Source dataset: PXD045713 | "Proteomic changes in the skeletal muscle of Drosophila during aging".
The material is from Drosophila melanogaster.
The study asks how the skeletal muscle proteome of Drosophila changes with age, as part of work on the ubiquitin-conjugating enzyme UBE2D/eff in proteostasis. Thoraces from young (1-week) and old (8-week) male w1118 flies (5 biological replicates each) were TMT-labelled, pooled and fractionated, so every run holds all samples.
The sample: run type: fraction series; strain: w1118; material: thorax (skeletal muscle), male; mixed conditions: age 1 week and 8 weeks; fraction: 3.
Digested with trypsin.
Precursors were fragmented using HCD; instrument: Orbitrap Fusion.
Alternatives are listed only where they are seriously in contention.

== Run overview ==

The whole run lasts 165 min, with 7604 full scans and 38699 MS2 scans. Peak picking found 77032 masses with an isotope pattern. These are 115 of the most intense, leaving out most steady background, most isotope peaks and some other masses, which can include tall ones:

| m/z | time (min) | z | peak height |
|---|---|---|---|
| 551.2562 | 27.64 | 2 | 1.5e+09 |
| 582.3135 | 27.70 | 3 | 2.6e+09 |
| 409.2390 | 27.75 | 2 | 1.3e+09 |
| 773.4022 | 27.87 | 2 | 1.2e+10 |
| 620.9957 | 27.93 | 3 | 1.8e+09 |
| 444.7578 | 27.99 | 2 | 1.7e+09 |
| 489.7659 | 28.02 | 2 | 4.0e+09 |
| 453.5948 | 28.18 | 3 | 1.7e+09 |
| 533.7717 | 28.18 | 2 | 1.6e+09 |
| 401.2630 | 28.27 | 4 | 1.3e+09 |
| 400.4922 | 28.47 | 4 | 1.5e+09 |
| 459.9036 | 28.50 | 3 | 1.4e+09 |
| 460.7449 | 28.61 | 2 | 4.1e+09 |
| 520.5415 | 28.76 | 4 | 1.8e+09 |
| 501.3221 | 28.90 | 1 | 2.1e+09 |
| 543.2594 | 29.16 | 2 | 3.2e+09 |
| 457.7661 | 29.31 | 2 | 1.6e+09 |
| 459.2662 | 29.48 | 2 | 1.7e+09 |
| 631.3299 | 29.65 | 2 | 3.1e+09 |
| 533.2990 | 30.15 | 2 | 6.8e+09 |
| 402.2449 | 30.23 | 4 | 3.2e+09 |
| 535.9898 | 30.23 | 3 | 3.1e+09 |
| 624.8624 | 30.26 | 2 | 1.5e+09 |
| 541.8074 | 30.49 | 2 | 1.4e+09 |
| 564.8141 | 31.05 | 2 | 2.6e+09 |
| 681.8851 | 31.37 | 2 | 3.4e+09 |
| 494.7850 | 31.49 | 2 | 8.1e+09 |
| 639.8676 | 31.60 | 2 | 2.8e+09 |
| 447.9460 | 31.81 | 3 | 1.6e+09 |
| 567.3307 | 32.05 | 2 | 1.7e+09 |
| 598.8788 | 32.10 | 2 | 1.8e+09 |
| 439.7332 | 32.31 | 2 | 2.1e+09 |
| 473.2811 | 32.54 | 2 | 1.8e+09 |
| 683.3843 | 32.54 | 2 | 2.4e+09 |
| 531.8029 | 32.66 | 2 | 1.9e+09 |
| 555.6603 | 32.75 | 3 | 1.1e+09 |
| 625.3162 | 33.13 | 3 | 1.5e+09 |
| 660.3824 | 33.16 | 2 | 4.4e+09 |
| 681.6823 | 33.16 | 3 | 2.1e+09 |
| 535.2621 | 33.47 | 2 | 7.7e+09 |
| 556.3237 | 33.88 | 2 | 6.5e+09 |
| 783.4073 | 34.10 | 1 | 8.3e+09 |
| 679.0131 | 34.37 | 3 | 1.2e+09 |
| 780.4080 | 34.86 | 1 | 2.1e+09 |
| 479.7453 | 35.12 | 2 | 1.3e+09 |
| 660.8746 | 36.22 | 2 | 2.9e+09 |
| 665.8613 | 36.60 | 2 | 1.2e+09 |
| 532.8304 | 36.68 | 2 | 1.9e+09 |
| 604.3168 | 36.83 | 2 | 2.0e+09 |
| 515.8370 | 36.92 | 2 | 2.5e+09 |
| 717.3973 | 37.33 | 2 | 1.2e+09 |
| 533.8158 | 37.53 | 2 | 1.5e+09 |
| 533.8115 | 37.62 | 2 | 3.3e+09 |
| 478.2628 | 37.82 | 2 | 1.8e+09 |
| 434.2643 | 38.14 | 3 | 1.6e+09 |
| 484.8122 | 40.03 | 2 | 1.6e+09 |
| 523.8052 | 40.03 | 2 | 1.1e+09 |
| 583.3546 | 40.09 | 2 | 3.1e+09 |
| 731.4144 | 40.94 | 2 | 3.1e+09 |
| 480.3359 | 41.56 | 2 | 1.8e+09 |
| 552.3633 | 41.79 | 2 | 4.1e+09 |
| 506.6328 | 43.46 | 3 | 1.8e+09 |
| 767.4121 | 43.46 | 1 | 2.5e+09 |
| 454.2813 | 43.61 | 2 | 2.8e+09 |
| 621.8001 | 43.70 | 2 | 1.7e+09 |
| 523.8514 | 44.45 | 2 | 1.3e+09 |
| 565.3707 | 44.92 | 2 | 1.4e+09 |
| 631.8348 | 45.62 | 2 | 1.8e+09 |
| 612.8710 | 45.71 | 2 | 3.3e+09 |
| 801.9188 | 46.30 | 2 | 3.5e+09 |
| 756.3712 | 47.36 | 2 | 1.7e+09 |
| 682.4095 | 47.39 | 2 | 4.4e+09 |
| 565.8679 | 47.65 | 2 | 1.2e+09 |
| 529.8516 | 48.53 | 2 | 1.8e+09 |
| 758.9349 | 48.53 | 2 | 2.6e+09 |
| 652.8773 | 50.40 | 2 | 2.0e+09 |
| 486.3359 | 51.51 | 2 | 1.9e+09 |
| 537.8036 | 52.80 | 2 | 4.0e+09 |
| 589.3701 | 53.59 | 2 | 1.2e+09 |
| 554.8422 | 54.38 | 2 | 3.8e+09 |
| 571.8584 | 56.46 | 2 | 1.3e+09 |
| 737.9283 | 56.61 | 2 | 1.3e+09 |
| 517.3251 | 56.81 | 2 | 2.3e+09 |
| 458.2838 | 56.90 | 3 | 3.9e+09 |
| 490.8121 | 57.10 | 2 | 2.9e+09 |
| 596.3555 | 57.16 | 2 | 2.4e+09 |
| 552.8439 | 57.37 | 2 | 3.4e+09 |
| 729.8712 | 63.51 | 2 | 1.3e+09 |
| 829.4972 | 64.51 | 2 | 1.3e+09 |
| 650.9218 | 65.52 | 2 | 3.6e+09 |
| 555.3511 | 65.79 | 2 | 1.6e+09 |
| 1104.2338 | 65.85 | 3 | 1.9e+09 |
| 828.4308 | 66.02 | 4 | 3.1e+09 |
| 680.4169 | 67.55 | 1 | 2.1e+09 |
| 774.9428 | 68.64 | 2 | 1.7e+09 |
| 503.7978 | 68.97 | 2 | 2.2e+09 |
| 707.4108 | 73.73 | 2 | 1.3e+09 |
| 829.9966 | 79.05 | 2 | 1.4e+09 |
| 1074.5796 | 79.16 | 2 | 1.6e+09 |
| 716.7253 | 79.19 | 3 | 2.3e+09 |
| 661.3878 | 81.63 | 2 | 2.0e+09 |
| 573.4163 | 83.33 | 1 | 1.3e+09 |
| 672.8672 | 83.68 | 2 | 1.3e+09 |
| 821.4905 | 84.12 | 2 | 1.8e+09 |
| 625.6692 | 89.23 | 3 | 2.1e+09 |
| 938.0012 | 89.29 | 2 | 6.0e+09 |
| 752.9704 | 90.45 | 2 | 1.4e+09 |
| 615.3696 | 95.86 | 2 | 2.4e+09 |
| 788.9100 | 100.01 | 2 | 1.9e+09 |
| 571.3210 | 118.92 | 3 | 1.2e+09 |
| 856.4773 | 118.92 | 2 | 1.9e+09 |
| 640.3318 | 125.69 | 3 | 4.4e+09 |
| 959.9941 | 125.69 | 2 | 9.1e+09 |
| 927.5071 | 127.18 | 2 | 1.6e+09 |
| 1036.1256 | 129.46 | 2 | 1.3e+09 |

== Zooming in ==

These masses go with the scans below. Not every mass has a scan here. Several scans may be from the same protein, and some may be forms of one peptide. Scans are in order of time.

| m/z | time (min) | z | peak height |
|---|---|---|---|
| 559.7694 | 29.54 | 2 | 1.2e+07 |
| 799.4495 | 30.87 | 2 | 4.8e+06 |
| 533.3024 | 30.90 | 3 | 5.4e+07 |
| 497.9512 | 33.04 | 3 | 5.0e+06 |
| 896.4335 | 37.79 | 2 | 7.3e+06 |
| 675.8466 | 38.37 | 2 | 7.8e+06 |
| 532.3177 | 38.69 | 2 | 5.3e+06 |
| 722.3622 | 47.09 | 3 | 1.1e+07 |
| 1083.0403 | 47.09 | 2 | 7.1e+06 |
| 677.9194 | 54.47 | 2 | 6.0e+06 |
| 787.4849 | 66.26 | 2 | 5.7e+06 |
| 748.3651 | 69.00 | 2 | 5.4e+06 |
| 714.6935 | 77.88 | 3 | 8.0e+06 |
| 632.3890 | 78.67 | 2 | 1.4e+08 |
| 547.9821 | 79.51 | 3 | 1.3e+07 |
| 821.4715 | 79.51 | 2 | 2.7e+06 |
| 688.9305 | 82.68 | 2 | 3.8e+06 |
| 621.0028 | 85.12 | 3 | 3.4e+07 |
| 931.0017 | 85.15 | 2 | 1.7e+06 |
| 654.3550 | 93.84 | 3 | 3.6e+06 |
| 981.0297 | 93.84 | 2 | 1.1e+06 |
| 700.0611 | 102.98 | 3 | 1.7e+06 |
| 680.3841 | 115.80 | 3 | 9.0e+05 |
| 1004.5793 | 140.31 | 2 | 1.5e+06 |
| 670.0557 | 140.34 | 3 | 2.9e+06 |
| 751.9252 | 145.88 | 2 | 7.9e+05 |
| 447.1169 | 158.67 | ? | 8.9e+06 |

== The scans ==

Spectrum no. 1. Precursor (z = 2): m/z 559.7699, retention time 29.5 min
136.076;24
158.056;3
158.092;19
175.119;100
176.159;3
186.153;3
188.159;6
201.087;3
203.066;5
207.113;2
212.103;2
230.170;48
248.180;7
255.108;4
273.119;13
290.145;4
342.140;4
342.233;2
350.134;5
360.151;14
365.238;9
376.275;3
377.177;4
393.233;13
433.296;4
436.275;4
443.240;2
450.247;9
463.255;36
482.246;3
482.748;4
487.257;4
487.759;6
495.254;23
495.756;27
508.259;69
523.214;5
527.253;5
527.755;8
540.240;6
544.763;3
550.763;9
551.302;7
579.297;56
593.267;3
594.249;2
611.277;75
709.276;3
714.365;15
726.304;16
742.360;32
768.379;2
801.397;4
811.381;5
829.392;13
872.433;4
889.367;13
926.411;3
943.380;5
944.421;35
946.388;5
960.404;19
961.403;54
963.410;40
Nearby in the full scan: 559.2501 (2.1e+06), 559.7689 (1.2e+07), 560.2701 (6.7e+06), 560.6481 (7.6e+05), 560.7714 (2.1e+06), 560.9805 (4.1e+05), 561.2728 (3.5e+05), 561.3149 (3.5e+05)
Call: (+229.16)-YDAYSDR 99%
Peak identities:
175.12: y1
290.15: y2
377.18: y3
540.24: y4
611.28: y5
726.30: y6
393.23: b1
508.26: b2
579.30: b3
742.36: b4
829.39: b5
944.42: b6
158.09: y1-NH3
273.12: y2-NH3
360.15: y3-NH3
523.21: y4-NH3
593.27: y5-H2O
594.25: y5-NH3
709.28: y6-NH3
811.38: b5-H2O
926.41: b6-H2O
365.24: a1
551.30: a3
714.37: a4
801.40: a5
550.76: precursor-H2O^2+
203.07: internal-SD
350.13: internal-DAY
136.08: imm Y
230.17: intact tag

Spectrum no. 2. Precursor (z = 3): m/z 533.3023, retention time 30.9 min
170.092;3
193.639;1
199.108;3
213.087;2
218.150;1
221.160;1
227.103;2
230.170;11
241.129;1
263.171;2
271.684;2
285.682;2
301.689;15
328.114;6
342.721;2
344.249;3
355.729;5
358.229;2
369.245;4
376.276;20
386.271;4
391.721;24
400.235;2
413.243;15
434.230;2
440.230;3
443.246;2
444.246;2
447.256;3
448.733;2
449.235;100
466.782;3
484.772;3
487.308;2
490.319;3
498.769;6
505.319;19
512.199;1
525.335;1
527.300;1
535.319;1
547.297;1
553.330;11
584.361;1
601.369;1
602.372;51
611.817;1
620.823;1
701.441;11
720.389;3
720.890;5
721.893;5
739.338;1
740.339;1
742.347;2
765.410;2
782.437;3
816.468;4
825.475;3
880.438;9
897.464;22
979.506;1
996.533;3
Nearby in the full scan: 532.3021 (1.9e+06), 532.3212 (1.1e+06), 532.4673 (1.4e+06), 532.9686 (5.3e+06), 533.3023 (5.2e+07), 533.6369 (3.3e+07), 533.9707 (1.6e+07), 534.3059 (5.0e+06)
Call: (+229.16)-RPSPDDVPEK(+229.16) 99%
Peak identities:
376.28: y1
505.32: y2
602.37: y3
301.69: y3^2+
701.44: y4
816.47: y5
386.27: b1
193.64: b1^2+
285.68: b3^2+
782.44: b5
391.72: b5^2+
897.46: b6
449.24: b6^2+
996.53: b7
498.77: b7^2+
547.30: b8^2+
611.82: b9^2+
487.31: y2-H2O
584.36: y3-H2O
553.33: b3-NH3
765.41: b5-NH3
880.44: b6-NH3
440.23: b6-H2O^2+
979.51: b7-NH3
527.30: precursor-H2O^3+
199.11: internal-PE-CO
213.09: internal-PD
227.10: internal-PE
328.11: internal-PDD
512.20: internal-PSPDD
230.17: intact tag

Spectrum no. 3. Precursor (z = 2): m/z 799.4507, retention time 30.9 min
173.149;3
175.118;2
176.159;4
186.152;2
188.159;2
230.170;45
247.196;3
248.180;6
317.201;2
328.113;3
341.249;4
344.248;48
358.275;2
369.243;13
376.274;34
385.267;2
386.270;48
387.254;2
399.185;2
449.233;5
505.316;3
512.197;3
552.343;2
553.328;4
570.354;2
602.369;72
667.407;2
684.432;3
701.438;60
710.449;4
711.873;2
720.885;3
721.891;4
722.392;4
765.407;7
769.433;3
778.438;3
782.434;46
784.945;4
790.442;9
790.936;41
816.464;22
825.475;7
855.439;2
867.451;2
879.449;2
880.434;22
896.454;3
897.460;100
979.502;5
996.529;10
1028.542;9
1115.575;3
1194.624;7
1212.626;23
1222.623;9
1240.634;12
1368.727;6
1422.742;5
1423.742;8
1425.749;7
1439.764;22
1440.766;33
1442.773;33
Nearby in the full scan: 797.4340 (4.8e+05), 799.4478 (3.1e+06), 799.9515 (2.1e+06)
Same neutral mass as scan 2, at another charge and at about the same time. The peaks in common include that scan's b6, b6^2+, b7, y1, y2, y3, y4 and y5.
Call: (+229.16)-RPSPDDVPEK(+229.16) 99%
Peak identities:
376.27: y1
505.32: y2
602.37: y3
701.44: y4
816.46: y5
1028.54: y7
1115.58: y8
1212.63: y9
386.27: b1
570.35: b3
667.41: b4
782.43: b5
897.46: b6
449.23: b6^2+
996.53: b7
1222.62: b9
1194.62: y9-H2O
552.34: b3-H2O
553.33: b3-NH3
765.41: b5-NH3
879.45: b6-H2O
880.43: b6-NH3
979.50: b7-NH3
358.28: a1
790.44: precursor-H2O^2+
790.94: precursor-NH3^2+
328.11: internal-PDD
512.20: internal-PSPDD
230.17: intact tag

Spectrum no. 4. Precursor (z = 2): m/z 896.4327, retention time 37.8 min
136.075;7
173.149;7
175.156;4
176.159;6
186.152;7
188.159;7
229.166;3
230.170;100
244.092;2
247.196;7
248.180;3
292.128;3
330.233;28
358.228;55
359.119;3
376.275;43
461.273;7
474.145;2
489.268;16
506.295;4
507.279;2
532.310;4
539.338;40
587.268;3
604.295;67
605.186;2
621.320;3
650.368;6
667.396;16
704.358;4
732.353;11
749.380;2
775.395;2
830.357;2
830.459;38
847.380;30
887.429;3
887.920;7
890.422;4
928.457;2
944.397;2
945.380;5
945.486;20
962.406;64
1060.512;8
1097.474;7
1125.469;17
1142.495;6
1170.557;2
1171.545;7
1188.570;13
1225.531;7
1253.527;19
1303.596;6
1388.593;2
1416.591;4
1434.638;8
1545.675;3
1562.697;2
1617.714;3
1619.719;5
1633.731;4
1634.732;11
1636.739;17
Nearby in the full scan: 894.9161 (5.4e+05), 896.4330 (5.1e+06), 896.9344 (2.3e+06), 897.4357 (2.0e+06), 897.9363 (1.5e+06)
Call: (+229.16)-QMDQDDYQYK(+229.16) 99%
Peak identities:
376.28: y1
539.34: y2
667.40: y3
830.46: y4
945.49: y5
1060.51: y6
1188.57: y7
1303.60: y8
1434.64: y9
358.23: b1
489.27: b2
604.30: b3
732.35: b4
847.38: b5
962.41: b6
1125.47: b7
1253.53: b8
1416.59: b9
650.37: y3-NH3
928.46: y5-NH3
1170.56: y7-H2O
1171.55: y7-NH3
587.27: b3-NH3
830.36: b5-NH3
944.40: b6-H2O
945.38: b6-NH3
330.23: a1
461.27: a2
704.36: a4
1097.47: a7
1225.53: a8
1388.59: a9
887.43: precursor-H2O^2+
887.92: precursor-NH3^2+
244.09: internal-DQ
292.13: internal-YQ
359.12: internal-DQD
474.15: internal-DQDD
136.08: imm Y
230.17: intact tag

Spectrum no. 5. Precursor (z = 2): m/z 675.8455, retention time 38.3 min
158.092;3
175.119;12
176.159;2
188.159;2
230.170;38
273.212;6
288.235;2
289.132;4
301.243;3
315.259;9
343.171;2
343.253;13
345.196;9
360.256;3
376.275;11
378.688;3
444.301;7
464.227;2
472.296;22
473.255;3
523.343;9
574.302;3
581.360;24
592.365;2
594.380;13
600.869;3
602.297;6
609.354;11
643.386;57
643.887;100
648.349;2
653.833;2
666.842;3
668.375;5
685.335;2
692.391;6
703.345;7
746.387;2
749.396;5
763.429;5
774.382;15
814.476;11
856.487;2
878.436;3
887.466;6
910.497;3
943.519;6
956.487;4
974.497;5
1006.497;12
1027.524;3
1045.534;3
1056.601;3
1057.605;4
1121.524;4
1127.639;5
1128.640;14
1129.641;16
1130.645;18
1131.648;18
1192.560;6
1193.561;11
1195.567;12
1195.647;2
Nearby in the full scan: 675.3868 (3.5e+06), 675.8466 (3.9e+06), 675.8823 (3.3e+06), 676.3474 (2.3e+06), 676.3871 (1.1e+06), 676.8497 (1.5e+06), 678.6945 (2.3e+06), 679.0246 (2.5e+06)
Call: (+229.16)-DQETALSAMR 99%
Peak identities:
175.12: y1
464.23: y4
648.35: y6
749.40: y7
878.44: y8
1006.50: y9
345.20: b1
473.26: b2
602.30: b3
703.35: b4
774.38: b5
887.47: b6
974.50: b7
1045.53: b8
158.09: y1-NH3
289.13: y2-NH3
685.34: b4-H2O
956.49: b7-H2O
1027.52: b8-H2O
574.30: a3
746.39: a5
666.84: precursor-H2O^2+
230.17: intact tag

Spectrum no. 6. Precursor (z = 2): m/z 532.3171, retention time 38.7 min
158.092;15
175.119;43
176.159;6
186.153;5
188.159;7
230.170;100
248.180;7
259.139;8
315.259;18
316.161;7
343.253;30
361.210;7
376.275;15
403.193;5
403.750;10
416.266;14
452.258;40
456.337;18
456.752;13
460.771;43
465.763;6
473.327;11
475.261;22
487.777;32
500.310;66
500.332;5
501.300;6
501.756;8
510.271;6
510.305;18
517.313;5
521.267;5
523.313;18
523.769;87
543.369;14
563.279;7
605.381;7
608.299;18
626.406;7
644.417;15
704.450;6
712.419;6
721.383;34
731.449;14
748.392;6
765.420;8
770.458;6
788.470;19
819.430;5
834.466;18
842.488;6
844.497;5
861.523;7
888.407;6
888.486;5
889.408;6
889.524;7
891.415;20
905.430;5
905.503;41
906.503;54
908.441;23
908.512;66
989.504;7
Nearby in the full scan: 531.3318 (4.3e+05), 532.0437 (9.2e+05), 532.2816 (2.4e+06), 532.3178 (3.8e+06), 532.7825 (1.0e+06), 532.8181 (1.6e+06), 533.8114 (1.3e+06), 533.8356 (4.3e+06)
Call: (+229.16)-LLSTSGTR 99%
Peak identities:
175.12: y1
521.27: y5
608.30: y6
721.38: y7
343.25: b1
456.34: b2
543.37: b3
644.42: b4
731.45: b5
788.47: b6
889.52: b7
158.09: y1-NH3
259.14: y2-NH3
316.16: y3-NH3
403.19: y4-NH3
626.41: b4-H2O
770.46: b6-H2O
315.26: a1
861.52: a7
523.31: precursor-H2O^2+
230.17: intact tag

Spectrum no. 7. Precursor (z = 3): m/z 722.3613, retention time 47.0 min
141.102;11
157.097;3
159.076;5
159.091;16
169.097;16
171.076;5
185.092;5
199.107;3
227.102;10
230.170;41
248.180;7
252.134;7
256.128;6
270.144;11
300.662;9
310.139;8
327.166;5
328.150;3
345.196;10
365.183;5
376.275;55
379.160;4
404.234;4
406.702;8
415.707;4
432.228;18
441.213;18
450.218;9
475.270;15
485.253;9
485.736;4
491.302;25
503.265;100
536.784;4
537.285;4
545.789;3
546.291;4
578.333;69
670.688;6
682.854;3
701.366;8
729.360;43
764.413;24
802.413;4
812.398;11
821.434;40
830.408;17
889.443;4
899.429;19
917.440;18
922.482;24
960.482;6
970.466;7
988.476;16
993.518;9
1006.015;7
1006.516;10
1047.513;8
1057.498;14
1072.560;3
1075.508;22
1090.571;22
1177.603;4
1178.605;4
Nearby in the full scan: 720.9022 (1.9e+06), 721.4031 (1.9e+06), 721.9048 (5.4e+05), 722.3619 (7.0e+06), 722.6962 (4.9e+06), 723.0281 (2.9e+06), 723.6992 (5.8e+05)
Call: (+229.16)-DSAPETSASPATGWSDK(+229.16) 99%
Peak identities:
376.28: y1
491.30: y2
578.33: y3
764.41: y4
821.43: y5
922.48: y6
993.52: y7
1090.57: y8
545.79: y8^2+
1177.60: y9
345.20: b1
432.23: b2
503.27: b3
729.36: b5
830.41: b6
917.44: b7
988.48: b8
1075.51: b9
1072.56: y8-H2O
536.78: y8-H2O^2+
485.25: b3-H2O
812.40: b6-H2O
899.43: b7-H2O
970.47: b8-H2O
1057.50: b9-H2O
404.23: a2
475.27: a3
701.37: a5
802.41: a6
889.44: a7
960.48: a8
1047.51: a9
141.10: internal-AP-CO
157.10: internal-SP-CO
159.08: internal-SA
169.10: internal-AP
185.09: internal-SP
199.11: internal-PE-CO
227.10: internal-PE
252.13: internal-PAT-H2O
256.13: internal-SAP
270.14: internal-PAT
310.14: internal-PET-H2O
327.17: internal-ASPA
328.15: internal-PET
159.09: imm W
230.17: intact tag
537.29: y8-H2O^2+ isotope
546.29: y8^2+ isotope
1178.61: y9 isotope

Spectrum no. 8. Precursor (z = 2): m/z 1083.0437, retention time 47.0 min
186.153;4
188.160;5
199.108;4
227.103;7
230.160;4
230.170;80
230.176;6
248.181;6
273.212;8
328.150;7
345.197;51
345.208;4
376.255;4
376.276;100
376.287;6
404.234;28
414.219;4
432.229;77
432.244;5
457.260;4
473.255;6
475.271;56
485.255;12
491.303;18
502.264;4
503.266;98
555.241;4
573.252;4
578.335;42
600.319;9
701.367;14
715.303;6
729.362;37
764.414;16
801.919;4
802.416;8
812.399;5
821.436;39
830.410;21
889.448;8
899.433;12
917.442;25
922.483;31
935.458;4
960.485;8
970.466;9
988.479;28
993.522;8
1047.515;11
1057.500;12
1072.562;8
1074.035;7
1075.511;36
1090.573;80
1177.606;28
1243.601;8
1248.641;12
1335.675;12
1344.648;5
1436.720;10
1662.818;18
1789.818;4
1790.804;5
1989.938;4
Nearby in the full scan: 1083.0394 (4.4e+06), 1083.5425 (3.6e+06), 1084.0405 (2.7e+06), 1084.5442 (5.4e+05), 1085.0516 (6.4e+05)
The same neutral mass as scan 7, at another charge and at about the same time. The peaks in common include that scan's y2, y3, y4, y5, y6, y7, y8 and y9.
Call: (+229.16)-DSAPETSASPATGWSDK(+229.16) 99%
Peak identities:
376.28: y1
491.30: y2
578.34: y3
764.41: y4
821.44: y5
922.48: y6
993.52: y7
1090.57: y8
1177.61: y9
1248.64: y10
1335.68: y11
1436.72: y12
1662.82: y14
345.20: b1
432.23: b2
503.27: b3
600.32: b4
729.36: b5
830.41: b6
917.44: b7
988.48: b8
1075.51: b9
1243.60: b11
1344.65: b12
1789.82: b16
1072.56: y8-H2O
414.22: b2-H2O
485.26: b3-H2O
812.40: b6-H2O
899.43: b7-H2O
970.47: b8-H2O
1057.50: b9-H2O
404.23: a2
475.27: a3
701.37: a5
802.42: a6
889.45: a7
960.49: a8
1047.52: a9
1074.04: precursor-H2O^2+
199.11: internal-PE-CO
227.10: internal-PE
328.15: internal-PET
573.25: internal-PETSAS
230.17: intact tag

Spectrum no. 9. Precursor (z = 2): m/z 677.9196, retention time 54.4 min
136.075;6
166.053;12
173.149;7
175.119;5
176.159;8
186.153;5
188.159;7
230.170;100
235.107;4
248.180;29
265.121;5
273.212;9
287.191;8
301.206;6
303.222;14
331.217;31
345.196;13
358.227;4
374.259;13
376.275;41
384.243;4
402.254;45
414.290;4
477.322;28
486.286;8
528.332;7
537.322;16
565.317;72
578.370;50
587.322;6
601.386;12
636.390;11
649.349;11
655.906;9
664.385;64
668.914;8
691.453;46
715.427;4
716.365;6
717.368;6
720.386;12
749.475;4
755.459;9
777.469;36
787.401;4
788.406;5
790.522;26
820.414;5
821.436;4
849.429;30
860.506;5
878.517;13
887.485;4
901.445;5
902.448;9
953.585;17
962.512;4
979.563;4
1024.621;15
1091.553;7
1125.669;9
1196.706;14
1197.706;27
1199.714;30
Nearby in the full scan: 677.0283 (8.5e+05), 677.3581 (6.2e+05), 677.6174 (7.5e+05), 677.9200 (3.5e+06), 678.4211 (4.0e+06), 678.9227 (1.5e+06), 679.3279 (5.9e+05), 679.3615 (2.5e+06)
Call: (+229.16)-TAYVITTK(+229.16) 99%
Peak identities:
376.28: y1
477.32: y2
578.37: y3
691.45: y4
790.52: y5
953.59: y6
1024.62: y7
331.22: b1
402.25: b2
565.32: b3
664.39: b4
777.47: b5
878.52: b6
979.56: b7
384.24: b2-H2O
860.51: b6-H2O
303.22: a1
374.26: a2
537.32: a3
636.39: a4
749.48: a5
668.91: precursor-H2O^2+
235.11: internal-AY
136.08: imm Y
230.17: intact tag
Apparently also in the isolation window: (+229.16)-AINLNPQK(+229.16) (2+), giving b2 414.29, b3 528.33, y3 601.39, y4 715.43, b5 755.46

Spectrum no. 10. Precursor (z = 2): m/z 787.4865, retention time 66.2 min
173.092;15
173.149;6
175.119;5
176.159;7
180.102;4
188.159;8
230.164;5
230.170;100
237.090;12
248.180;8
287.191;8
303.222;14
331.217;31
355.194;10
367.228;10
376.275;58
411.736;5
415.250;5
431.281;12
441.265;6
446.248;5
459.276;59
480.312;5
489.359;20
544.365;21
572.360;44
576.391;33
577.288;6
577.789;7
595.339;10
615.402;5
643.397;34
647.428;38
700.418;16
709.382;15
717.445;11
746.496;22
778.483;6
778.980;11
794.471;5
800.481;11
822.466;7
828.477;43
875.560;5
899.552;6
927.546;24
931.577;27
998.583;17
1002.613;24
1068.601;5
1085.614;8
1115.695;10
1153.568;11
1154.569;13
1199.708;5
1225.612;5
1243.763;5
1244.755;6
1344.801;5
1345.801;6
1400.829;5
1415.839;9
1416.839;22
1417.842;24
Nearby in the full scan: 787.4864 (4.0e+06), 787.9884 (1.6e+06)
Call: (+229.16)-TQLAGQVASLK(+229.16) 99%
Peak identities:
376.28: y1
489.36: y2
576.39: y3
647.43: y4
746.50: y5
931.58: y7
1002.61: y8
1115.70: y9
1243.76: y10
331.22: b1
459.28: b2
572.36: b3
643.40: b4
700.42: b5
828.48: b6
927.55: b7
998.58: b8
1085.61: b9
441.27: b2-H2O
303.22: a1
431.28: a2
544.37: a3
615.40: a4
800.48: a6
899.55: a7
778.48: precursor-H2O^2+
778.98: precursor-NH3^2+
230.17: intact tag
1244.76: y10 isotope

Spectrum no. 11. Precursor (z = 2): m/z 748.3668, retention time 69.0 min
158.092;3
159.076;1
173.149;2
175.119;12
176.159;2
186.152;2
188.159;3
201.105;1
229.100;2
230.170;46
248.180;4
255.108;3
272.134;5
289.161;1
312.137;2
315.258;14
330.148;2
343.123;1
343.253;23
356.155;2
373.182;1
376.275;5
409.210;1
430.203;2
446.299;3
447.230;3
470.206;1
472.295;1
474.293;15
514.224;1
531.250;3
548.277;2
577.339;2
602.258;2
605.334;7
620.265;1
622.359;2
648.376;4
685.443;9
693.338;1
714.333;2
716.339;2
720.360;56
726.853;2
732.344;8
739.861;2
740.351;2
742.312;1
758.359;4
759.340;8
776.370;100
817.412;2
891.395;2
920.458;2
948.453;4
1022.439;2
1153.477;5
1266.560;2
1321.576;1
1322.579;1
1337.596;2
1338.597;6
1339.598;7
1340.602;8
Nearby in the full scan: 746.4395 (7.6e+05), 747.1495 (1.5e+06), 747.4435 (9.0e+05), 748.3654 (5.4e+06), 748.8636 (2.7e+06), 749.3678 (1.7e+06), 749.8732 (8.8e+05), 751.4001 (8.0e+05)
Call: (+229.16)-LMMDPMTGTNR 99%
Peak identities:
175.12: y1
289.16: y2
447.23: y4
548.28: y5
776.37: y7
891.40: y8
1022.44: y9
1153.48: y10
343.25: b1
474.29: b2
605.33: b3
720.36: b4
817.41: b5
948.45: b6
158.09: y1-NH3
272.13: y2-NH3
373.18: y3-NH3
430.20: y4-NH3
531.25: y5-NH3
758.36: y7-H2O
759.34: y7-NH3
315.26: a1
446.30: a2
577.34: a3
920.46: a6
159.08: internal-TG
201.11: internal-PM-CO
229.10: internal-PM
312.14: internal-PMT-H2O
330.15: internal-PMT
602.26: internal-PMTGTN
230.17: intact tag

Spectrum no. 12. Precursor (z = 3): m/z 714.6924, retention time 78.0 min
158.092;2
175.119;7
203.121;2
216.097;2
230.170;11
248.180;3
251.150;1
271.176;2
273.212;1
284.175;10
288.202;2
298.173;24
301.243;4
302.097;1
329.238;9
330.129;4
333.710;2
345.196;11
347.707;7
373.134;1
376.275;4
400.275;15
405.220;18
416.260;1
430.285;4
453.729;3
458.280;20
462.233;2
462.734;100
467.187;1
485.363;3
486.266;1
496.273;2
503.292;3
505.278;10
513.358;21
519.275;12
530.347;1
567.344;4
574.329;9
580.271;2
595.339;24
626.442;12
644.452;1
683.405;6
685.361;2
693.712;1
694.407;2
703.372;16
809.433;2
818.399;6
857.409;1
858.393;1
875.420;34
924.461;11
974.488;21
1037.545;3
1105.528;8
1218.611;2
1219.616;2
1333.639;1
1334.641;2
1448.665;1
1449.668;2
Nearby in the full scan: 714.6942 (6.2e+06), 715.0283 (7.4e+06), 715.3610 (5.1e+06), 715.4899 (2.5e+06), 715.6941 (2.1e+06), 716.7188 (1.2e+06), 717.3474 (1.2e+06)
Call: (+229.16)-DLHVDDLMVGDEASQLR 99%
Peak identities:
175.12: y1
288.20: y2
416.26: y3
503.29: y4
574.33: y5
703.37: y6
818.40: y7
875.42: y8
974.49: y9
1105.53: y10
1218.61: y11
1333.64: y12
1448.67: y13
345.20: b1
458.28: b2
595.34: b3
298.17: b3^2+
694.41: b4
347.71: b4^2+
809.43: b5
405.22: b5^2+
924.46: b6
462.73: b6^2+
1037.55: b7
519.28: b7^2+
158.09: y1-NH3
271.18: y2-NH3
486.27: y4-NH3
685.36: y6-H2O
857.41: y8-H2O
858.39: y8-NH3
453.73: b6-H2O^2+
430.29: a2
567.34: a3
216.10: internal-SQ
251.15: internal-LH
302.10: internal-GDE
330.13: internal-VDD
373.13: internal-GDEA
467.19: internal-HVDD
230.17: intact tag
1219.62: y11 isotope
1334.64: y12 isotope
1449.67: y13 isotope

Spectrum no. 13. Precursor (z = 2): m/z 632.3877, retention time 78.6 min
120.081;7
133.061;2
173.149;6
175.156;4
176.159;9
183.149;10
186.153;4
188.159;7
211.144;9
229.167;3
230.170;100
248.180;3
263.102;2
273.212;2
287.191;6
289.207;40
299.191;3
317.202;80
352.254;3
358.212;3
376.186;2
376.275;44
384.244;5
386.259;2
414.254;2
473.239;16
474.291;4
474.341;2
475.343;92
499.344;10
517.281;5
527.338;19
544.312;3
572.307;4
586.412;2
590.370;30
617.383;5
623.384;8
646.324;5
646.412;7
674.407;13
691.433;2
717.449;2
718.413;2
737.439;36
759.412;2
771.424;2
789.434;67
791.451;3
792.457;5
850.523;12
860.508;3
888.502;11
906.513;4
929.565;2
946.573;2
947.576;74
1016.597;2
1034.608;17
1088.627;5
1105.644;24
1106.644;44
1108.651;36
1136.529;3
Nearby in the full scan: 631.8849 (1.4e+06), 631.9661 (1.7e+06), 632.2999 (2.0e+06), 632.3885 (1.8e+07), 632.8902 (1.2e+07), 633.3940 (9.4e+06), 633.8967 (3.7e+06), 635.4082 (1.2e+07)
Call: (+229.16)-SPLFDVK(+229.16) 99%
Peak identities:
376.28: y1
475.34: y2
590.37: y3
737.44: y4
850.52: y5
947.58: y6
474.29: y6^2+
317.20: b1
414.25: b2
527.34: b3
674.41: b4
789.43: b5
888.50: b6
929.57: y6-H2O
771.42: b5-H2O
289.21: a1
386.26: a2
499.34: a3
646.41: a4
860.51: a6
623.38: precursor-H2O^2+
183.15: internal-PL-CO
211.14: internal-PL
263.10: internal-FD
358.21: internal-PLF
376.19: internal-LFD
473.24: internal-PLFD
572.31: internal-PLFDV
120.08: imm F
230.17: intact tag

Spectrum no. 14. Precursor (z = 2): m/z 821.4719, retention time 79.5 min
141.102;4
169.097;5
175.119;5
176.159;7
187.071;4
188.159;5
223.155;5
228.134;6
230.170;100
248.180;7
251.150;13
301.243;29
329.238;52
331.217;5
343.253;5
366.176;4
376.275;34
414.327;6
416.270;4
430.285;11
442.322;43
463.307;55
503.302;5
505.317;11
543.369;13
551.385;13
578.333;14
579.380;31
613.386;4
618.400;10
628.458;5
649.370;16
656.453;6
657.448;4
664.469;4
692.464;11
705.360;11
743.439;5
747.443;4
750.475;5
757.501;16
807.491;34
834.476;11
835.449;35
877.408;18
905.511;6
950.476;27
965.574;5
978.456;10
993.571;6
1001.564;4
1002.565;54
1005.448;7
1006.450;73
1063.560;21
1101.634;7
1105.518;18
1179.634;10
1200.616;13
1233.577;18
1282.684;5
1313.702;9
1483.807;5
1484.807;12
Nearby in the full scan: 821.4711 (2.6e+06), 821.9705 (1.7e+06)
Call: (+229.16)-VLHLDWADSK(+229.16) 99%
Peak identities:
376.28: y1
463.31: y2
578.33: y3
649.37: y4
835.45: y5
950.48: y6
1063.56: y7
1200.62: y8
1313.70: y9
329.24: b1
442.32: b2
579.38: b3
692.46: b4
807.49: b5
993.57: b6
1179.63: b8
301.24: a1
414.33: a2
551.39: a3
664.47: a4
965.57: a6
187.07: internal-AD
223.16: internal-LH-CO
251.15: internal-LH
366.18: internal-HLD
230.17: intact tag

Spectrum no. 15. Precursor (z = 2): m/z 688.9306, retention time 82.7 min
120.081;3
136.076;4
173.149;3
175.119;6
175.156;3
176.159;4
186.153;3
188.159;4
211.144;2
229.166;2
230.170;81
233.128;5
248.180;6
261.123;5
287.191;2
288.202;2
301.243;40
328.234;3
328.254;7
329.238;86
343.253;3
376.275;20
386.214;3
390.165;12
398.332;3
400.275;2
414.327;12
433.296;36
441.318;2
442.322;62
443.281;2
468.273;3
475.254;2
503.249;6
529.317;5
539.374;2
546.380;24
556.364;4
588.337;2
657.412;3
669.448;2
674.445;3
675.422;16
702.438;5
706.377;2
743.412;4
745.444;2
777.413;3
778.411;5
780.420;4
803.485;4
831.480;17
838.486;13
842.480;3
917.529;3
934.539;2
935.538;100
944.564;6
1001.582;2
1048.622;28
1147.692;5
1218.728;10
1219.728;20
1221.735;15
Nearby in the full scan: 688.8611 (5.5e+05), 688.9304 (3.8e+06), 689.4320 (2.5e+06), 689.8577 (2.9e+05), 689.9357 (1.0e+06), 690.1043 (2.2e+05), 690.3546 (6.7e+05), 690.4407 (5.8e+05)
Call: (+229.16)-VLPYEIGK(+229.16) 99%
Peak identities:
376.28: y1
433.30: y2
546.38: y3
675.42: y4
838.49: y5
935.54: y6
468.27: y6^2+
1048.62: y7
329.24: b1
442.32: b2
539.37: b3
702.44: b4
831.48: b5
944.56: b6
1001.58: b7
657.41: y4-H2O
917.53: y6-H2O
301.24: a1
414.33: a2
674.45: a4
803.49: a5
211.14: internal-LP
233.13: internal-PY-CO
261.12: internal-PY
390.17: internal-PYE
503.25: internal-LPYE
136.08: imm Y
230.17: intact tag

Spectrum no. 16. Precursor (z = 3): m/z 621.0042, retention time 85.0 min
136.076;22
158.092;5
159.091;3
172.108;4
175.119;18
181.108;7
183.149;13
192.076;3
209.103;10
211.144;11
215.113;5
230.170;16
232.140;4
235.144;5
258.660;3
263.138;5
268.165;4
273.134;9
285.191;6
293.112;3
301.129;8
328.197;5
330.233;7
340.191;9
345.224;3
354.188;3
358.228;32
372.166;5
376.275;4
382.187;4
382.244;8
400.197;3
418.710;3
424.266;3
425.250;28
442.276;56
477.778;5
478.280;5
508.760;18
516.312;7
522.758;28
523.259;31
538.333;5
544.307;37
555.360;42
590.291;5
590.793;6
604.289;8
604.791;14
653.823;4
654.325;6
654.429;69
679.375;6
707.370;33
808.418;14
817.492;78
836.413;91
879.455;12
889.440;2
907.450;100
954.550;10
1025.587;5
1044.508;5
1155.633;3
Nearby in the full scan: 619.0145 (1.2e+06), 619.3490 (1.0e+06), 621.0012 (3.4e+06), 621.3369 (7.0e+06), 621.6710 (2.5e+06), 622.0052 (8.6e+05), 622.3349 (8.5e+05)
Call: (+229.16)-QWYEAHYVLPLGR 99%
Peak identities:
175.12: y1
232.14: y2
345.22: y3
442.28: y4
555.36: y5
654.43: y6
817.49: y7
954.55: y8
477.78: y8^2+
1025.59: y9
358.23: b1
544.31: b2
707.37: b3
836.41: b4
907.45: b5
1044.51: b6
522.76: b6^2+
604.29: b7^2+
653.82: b8^2+
158.09: y1-NH3
215.11: y2-NH3
328.20: y3-NH3
424.27: y4-H2O
425.25: y4-NH3
538.33: y5-NH3
889.44: b5-H2O
330.23: a1
516.31: a2
679.38: a3
808.42: a4
879.46: a5
181.11: internal-AH-CO
183.15: internal-LP-CO
209.10: internal-AH
211.14: internal-LP
235.14: internal-YV-CO
263.14: internal-YV
268.17: internal-PLG
273.13: internal-HY-CO
293.11: internal-YE
301.13: internal-HY
372.17: internal-AHY
400.20: internal-HYV
136.08: imm Y
159.09: imm W
230.17: intact tag
478.28: y8^2+ isotope
523.26: b6^2+ isotope
654.33: b8^2+ isotope

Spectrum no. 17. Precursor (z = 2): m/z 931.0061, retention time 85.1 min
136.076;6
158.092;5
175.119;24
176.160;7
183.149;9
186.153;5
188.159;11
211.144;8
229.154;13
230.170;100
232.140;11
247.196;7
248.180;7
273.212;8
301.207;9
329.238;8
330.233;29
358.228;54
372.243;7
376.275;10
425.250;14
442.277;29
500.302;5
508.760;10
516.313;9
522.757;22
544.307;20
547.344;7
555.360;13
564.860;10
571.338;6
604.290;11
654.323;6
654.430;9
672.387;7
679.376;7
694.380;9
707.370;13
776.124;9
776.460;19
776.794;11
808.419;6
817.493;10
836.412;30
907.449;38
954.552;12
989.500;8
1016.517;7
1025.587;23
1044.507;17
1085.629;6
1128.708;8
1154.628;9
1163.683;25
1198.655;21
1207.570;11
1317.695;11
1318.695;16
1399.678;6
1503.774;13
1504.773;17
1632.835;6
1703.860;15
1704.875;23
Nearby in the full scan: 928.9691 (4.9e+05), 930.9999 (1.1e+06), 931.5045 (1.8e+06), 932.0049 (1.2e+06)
Same neutral mass as scan 16, in a different charge state and at about the same time. Shared peaks include that scan's y1, y2, y4, y5, y6, y7, y8 and y9.
Call: (+229.16)-QWYEAHYVLPLGR 90%
Peak identities:
175.12: y1
232.14: y2
442.28: y4
555.36: y5
654.43: y6
817.49: y7
954.55: y8
1025.59: y9
1154.63: y10
1317.70: y11
1503.77: y12
358.23: b1
544.31: b2
707.37: b3
836.41: b4
907.45: b5
1044.51: b6
522.76: b6^2+
1207.57: b7
604.29: b7^2+
158.09: y1-NH3
425.25: y4-NH3
330.23: a1
516.31: a2
679.38: a3
808.42: a4
1016.52: a6
183.15: internal-LP-CO
211.14: internal-LP
136.08: imm Y
230.17: intact tag
1318.70: y11 isotope
1504.77: y12 isotope

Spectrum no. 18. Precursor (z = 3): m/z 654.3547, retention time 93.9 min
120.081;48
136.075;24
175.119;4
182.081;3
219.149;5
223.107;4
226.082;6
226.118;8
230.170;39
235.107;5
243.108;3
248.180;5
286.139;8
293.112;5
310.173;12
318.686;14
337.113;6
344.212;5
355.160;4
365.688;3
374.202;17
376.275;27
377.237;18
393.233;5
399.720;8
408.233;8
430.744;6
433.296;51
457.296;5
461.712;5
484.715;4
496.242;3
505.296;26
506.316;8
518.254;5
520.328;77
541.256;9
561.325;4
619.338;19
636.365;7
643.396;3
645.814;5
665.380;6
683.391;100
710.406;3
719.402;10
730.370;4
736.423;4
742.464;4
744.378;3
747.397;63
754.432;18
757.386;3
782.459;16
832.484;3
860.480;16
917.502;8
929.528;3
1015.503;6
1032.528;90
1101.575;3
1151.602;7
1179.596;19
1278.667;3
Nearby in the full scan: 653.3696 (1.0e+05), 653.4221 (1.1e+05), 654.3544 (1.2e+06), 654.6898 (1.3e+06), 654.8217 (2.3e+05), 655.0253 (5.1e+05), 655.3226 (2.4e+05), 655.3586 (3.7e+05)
Call: (+229.16)-FQNQLGDFVYSGK(+229.16) 99%
Peak identities:
376.28: y1
433.30: y2
520.33: y3
683.39: y4
782.46: y5
929.53: y6
1101.58: y8
377.24: b1
505.30: b2
619.34: b3
747.40: b4
860.48: b5
917.50: b6
1032.53: b7
1179.60: b8
1278.67: b9
665.38: y4-H2O
730.37: b4-NH3
1015.50: b7-NH3
719.40: a4
832.48: a5
1151.60: a8
243.11: internal-QN
286.14: internal-LGD
120.08: imm F
136.08: imm Y
230.17: intact tag

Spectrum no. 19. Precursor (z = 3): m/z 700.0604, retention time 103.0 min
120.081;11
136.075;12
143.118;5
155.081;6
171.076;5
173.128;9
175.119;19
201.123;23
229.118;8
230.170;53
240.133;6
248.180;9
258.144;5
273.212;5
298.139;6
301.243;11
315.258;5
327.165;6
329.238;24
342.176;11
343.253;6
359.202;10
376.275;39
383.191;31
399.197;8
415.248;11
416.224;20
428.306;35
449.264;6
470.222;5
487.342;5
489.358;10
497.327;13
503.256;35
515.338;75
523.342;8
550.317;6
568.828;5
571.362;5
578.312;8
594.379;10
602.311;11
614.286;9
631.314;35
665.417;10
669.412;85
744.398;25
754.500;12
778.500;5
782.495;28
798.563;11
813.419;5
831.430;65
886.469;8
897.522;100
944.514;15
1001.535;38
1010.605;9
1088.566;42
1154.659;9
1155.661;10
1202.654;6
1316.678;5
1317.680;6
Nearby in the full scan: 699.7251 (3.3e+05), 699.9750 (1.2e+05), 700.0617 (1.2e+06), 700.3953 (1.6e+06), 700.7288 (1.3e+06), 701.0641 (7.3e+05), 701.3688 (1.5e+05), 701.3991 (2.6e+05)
Call: (+229.16)-VVSPGIDLSGLSLQSGPSR 99%
Peak identities:
175.12: y1
359.20: y3
416.22: y4
503.26: y5
631.31: y6
744.40: y7
831.43: y8
944.51: y9
1001.54: y10
1088.57: y11
1316.68: y13
329.24: b1
428.31: b2
515.34: b3
669.41: b5
782.50: b6
897.52: b7
1010.61: b8
1154.66: b10
342.18: y3-NH3
399.20: y4-NH3
614.29: y6-NH3
813.42: y8-H2O
497.33: b3-H2O
594.38: b4-H2O
301.24: a1
487.34: a3
754.50: a6
155.08: internal-PG
173.13: internal-LS-CO
201.12: internal-LS
229.12: internal-ID
240.13: internal-LSG-H2O
258.14: internal-LSG
383.19: internal-PGID
230.17: intact tag
1155.66: b10 isotope
1317.68: y13 isotope

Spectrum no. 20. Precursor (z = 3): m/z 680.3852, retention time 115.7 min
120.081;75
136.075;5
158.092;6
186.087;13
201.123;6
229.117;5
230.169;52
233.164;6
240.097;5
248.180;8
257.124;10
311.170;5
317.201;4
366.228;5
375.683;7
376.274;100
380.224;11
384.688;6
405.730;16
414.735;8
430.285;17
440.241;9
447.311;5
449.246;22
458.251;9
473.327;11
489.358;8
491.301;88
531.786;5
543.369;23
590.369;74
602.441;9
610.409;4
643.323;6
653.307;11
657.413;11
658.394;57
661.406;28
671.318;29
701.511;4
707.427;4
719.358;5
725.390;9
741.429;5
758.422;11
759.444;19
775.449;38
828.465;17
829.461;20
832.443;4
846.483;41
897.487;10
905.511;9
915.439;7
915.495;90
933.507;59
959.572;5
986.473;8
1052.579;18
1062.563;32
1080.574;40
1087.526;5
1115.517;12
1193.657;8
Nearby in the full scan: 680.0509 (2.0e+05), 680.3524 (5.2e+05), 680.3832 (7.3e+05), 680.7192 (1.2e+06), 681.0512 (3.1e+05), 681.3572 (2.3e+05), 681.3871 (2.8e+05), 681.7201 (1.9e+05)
Call: (+229.16)-SILDTSSFIANAVDK(+229.16) 99%
Peak identities:
376.27: y1
491.30: y2
590.37: y3
661.41: y4
775.45: y5
959.57: y7
317.20: b1
430.29: b2
543.37: b3
658.39: b4
759.44: b5
933.51: b7
1080.57: b8
1193.66: b9
758.42: y5-NH3
829.46: y6-NH3
741.43: b5-H2O
828.47: b6-H2O
915.50: b7-H2O
1062.56: b8-H2O
905.51: a7
1052.58: a8
158.09: internal-AN-CO
186.09: internal-AN
201.12: internal-LD-CO
229.12: internal-LD
257.12: internal-ANA
120.08: imm F
230.17: intact tag

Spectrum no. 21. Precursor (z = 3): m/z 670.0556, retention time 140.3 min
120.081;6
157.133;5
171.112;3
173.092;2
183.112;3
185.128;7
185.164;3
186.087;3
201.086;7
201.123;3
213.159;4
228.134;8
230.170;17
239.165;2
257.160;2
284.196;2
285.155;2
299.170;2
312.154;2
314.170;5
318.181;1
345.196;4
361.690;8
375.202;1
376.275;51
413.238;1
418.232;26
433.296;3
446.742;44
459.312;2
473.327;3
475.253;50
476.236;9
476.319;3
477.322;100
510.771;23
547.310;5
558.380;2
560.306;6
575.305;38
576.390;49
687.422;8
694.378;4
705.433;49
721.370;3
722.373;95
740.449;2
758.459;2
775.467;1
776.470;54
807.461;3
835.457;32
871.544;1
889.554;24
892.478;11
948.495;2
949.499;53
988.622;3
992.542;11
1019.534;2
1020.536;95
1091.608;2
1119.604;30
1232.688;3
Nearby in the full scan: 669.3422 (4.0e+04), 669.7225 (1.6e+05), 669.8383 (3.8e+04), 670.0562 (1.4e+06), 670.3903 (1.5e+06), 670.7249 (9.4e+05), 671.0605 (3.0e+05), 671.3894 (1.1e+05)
Call: (+229.16)-DMVFIGGAVLAEVTK(+229.16) 99%
Peak identities:
376.28: y1
477.32: y2
239.17: y2^2+
576.39: y3
705.43: y4
776.47: y5
889.55: y6
988.62: y7
345.20: b1
476.24: b2
575.31: b3
722.37: b4
835.46: b5
892.48: b6
949.50: b7
1020.54: b8
1119.60: b9
1232.69: b10
459.31: y2-H2O
558.38: y3-H2O
687.42: y4-H2O
758.46: y5-H2O
871.54: y6-H2O
547.31: a3
694.38: a4
807.46: a5
992.54: a8
1091.61: a9
157.13: internal-LA-CO
171.11: internal-IG
173.09: internal-AE-CO
183.11: internal-VT-H2O
185.13: internal-LA
185.16: internal-VL-CO
186.09: internal-GGA
201.09: internal-AE
201.12: internal-VT
213.16: internal-VL
228.13: internal-IGG
284.20: internal-AVL
285.16: internal-GGAV
299.17: internal-IGGA
314.17: internal-LAE
318.18: internal-FIG
375.20: internal-FIGG
413.24: internal-VLAE
120.08: imm F
230.17: intact tag

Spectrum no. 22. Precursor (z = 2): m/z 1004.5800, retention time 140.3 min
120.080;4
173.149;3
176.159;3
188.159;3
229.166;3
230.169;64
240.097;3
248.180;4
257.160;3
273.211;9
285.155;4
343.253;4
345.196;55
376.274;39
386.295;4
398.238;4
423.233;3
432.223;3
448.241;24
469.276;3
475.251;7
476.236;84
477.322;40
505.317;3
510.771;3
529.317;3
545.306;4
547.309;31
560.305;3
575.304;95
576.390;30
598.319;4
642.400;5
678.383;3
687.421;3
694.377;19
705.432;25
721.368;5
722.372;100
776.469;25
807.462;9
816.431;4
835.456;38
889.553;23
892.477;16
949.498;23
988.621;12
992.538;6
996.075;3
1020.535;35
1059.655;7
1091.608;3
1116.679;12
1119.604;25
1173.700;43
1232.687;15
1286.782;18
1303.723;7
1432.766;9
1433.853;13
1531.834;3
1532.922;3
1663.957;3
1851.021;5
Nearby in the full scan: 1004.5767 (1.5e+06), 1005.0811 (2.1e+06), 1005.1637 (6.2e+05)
Same neutral mass as scan 21, in a different charge state and at about the same time. The peaks in common include scan 21's b10, y1, y2, y3, y4, y5, y6 and y7.
Call: (+229.16)-DMVFIGGAVLAEVTK(+229.16) 99%
Peak identities:
376.27: y1
477.32: y2
576.39: y3
705.43: y4
776.47: y5
889.55: y6
988.62: y7
1059.66: y8
1116.68: y9
1173.70: y10
1286.78: y11
1433.85: y12
1532.92: y13
1663.96: y14
345.20: b1
476.24: b2
575.30: b3
722.37: b4
835.46: b5
892.48: b6
949.50: b7
1020.54: b8
1119.60: b9
1232.69: b10
1303.72: b11
1432.77: b12
1531.83: b13
687.42: y4-H2O
448.24: a2
547.31: a3
694.38: a4
807.46: a5
992.54: a8
1091.61: a9
285.16: internal-GGAV
120.08: imm F
230.17: intact tag

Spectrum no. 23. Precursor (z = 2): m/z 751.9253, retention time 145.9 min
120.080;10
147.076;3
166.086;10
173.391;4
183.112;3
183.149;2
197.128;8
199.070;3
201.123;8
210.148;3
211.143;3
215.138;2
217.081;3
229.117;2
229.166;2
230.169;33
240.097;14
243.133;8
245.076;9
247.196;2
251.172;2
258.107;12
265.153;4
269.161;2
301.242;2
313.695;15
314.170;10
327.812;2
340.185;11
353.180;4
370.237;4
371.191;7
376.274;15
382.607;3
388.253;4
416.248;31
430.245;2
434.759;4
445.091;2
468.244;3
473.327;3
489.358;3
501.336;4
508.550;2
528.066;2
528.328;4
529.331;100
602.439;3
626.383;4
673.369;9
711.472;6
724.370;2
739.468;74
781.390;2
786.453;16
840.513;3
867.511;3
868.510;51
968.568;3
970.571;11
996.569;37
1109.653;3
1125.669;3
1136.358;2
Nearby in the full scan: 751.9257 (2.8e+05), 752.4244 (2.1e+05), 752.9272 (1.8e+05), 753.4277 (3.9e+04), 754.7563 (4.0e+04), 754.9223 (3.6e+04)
Call: (+229.16)-WLPIEQLEVF 98%
Peak identities:
166.09: y1
265.15: y2
416.25: b1
529.33: b2
626.38: b3
739.47: b4
868.51: b5
996.57: b6
1109.65: b7
388.25: a1
501.34: a2
711.47: a4
840.51: a5
968.57: a6
183.15: internal-LP-CO
201.12: internal-EV-CO
211.14: internal-LP
215.14: internal-IE-CO
229.12: internal-EV
240.10: internal-EQ-H2O
243.13: internal-IE
258.11: internal-EQ
340.19: internal-PIE
353.18: internal-IEQ-H2O
371.19: internal-IEQ
468.24: internal-PIEQ
120.08: imm F
230.17: intact tag

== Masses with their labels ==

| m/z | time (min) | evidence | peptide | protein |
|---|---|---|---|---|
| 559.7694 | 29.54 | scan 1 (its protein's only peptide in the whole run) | (+229.16)-YDAYSDR | FI07321p (Q8SYN3) (rests on one peptide) |
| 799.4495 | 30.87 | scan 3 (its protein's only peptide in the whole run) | (+229.16)-RPSPDDVPEK(+229.16) | speck (rests on one peptide) |
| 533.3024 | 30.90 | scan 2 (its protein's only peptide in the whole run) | (+229.16)-RPSPDDVPEK(+229.16) | speck (rests on one peptide) |
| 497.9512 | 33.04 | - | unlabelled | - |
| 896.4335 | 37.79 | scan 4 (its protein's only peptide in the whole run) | (+229.16)-QMDQDDYQYK(+229.16) | ari-1 (rests on one peptide) |
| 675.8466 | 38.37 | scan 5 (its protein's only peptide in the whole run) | (+229.16)-DQETALSAMR | CstF64 (rests on one peptide) |
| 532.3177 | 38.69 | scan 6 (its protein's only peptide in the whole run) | (+229.16)-LLSTSGTR | mRRF2 (rests on one peptide) |
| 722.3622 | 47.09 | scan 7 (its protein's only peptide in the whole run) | (+229.16)-DSAPETSASPATGWSDK(+229.16) | RH61816p (Q9W503) (rests on one peptide) |
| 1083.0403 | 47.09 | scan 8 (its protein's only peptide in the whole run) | (+229.16)-DSAPETSASPATGWSDK(+229.16) | RH61816p (Q9W503) (rests on one peptide) |
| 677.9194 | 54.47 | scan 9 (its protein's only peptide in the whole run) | (+229.16)-TAYVITTK(+229.16) | Hyperkinetic, isoform M (M9PHI0) (rests on one peptide) |
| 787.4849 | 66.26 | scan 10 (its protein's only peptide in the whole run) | (+229.16)-TQLAGQVASLK(+229.16) | Gmap (rests on one peptide) |
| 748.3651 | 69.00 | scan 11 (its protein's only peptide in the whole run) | (+229.16)-LMMDPMTGTNR | Syp (rests on one peptide) |
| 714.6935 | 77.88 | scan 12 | (+229.16)-DLHVDDLMVGDEASQLR | Arp2 |
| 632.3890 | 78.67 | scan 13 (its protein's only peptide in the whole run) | (+229.16)-SPLFDVK(+229.16) | RH13728p (Q8SXG0) (rests on one peptide) |
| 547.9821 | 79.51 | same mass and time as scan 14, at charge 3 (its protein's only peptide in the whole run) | (+229.16)-VLHLDWADSK(+229.16) | Spn88Ea (rests on one peptide) |
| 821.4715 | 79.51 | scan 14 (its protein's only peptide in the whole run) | (+229.16)-VLHLDWADSK(+229.16) | Spn88Ea (rests on one peptide) |
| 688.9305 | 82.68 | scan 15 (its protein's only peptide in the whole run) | (+229.16)-VLPYEIGK(+229.16) | twin (rests on one peptide) |
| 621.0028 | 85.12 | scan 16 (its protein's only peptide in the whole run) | (+229.16)-QWYEAHYVLPLGR | RpS8 (rests on one peptide) |
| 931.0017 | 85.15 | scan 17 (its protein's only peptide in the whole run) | (+229.16)-QWYEAHYVLPLGR | RpS8 (rests on one peptide) |
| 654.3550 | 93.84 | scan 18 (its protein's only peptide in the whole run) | (+229.16)-FQNQLGDFVYSGK(+229.16) | Uncharacterized protein, isoform C (Q7KUV8) (rests on one peptide) |
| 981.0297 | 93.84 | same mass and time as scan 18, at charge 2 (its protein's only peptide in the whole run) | (+229.16)-FQNQLGDFVYSGK(+229.16) | Uncharacterized protein, isoform C (Q7KUV8) (rests on one peptide) |
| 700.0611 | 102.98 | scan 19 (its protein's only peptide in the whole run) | (+229.16)-VVSPGIDLSGLSLQSGPSR | Med (rests on one peptide) |
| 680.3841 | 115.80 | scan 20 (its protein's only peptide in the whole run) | (+229.16)-SILDTSSFIANAVDK(+229.16) | Mtmr6 (rests on one peptide) |
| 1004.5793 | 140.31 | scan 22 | (+229.16)-DMVFIGGAVLAEVTK(+229.16) | Arp2 |
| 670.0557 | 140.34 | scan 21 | (+229.16)-DMVFIGGAVLAEVTK(+229.16) | Arp2 |
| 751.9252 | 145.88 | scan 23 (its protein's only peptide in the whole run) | (+229.16)-WLPIEQLEVF | Secp43 (rests on one peptide) |
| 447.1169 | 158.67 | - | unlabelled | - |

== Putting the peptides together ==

- Scans 12, 21 and 22: 2 peptides of Actin-related protein 2 (Arp2, P45888). These scans cover residues 54-70 and 357-371 of its 399 residues.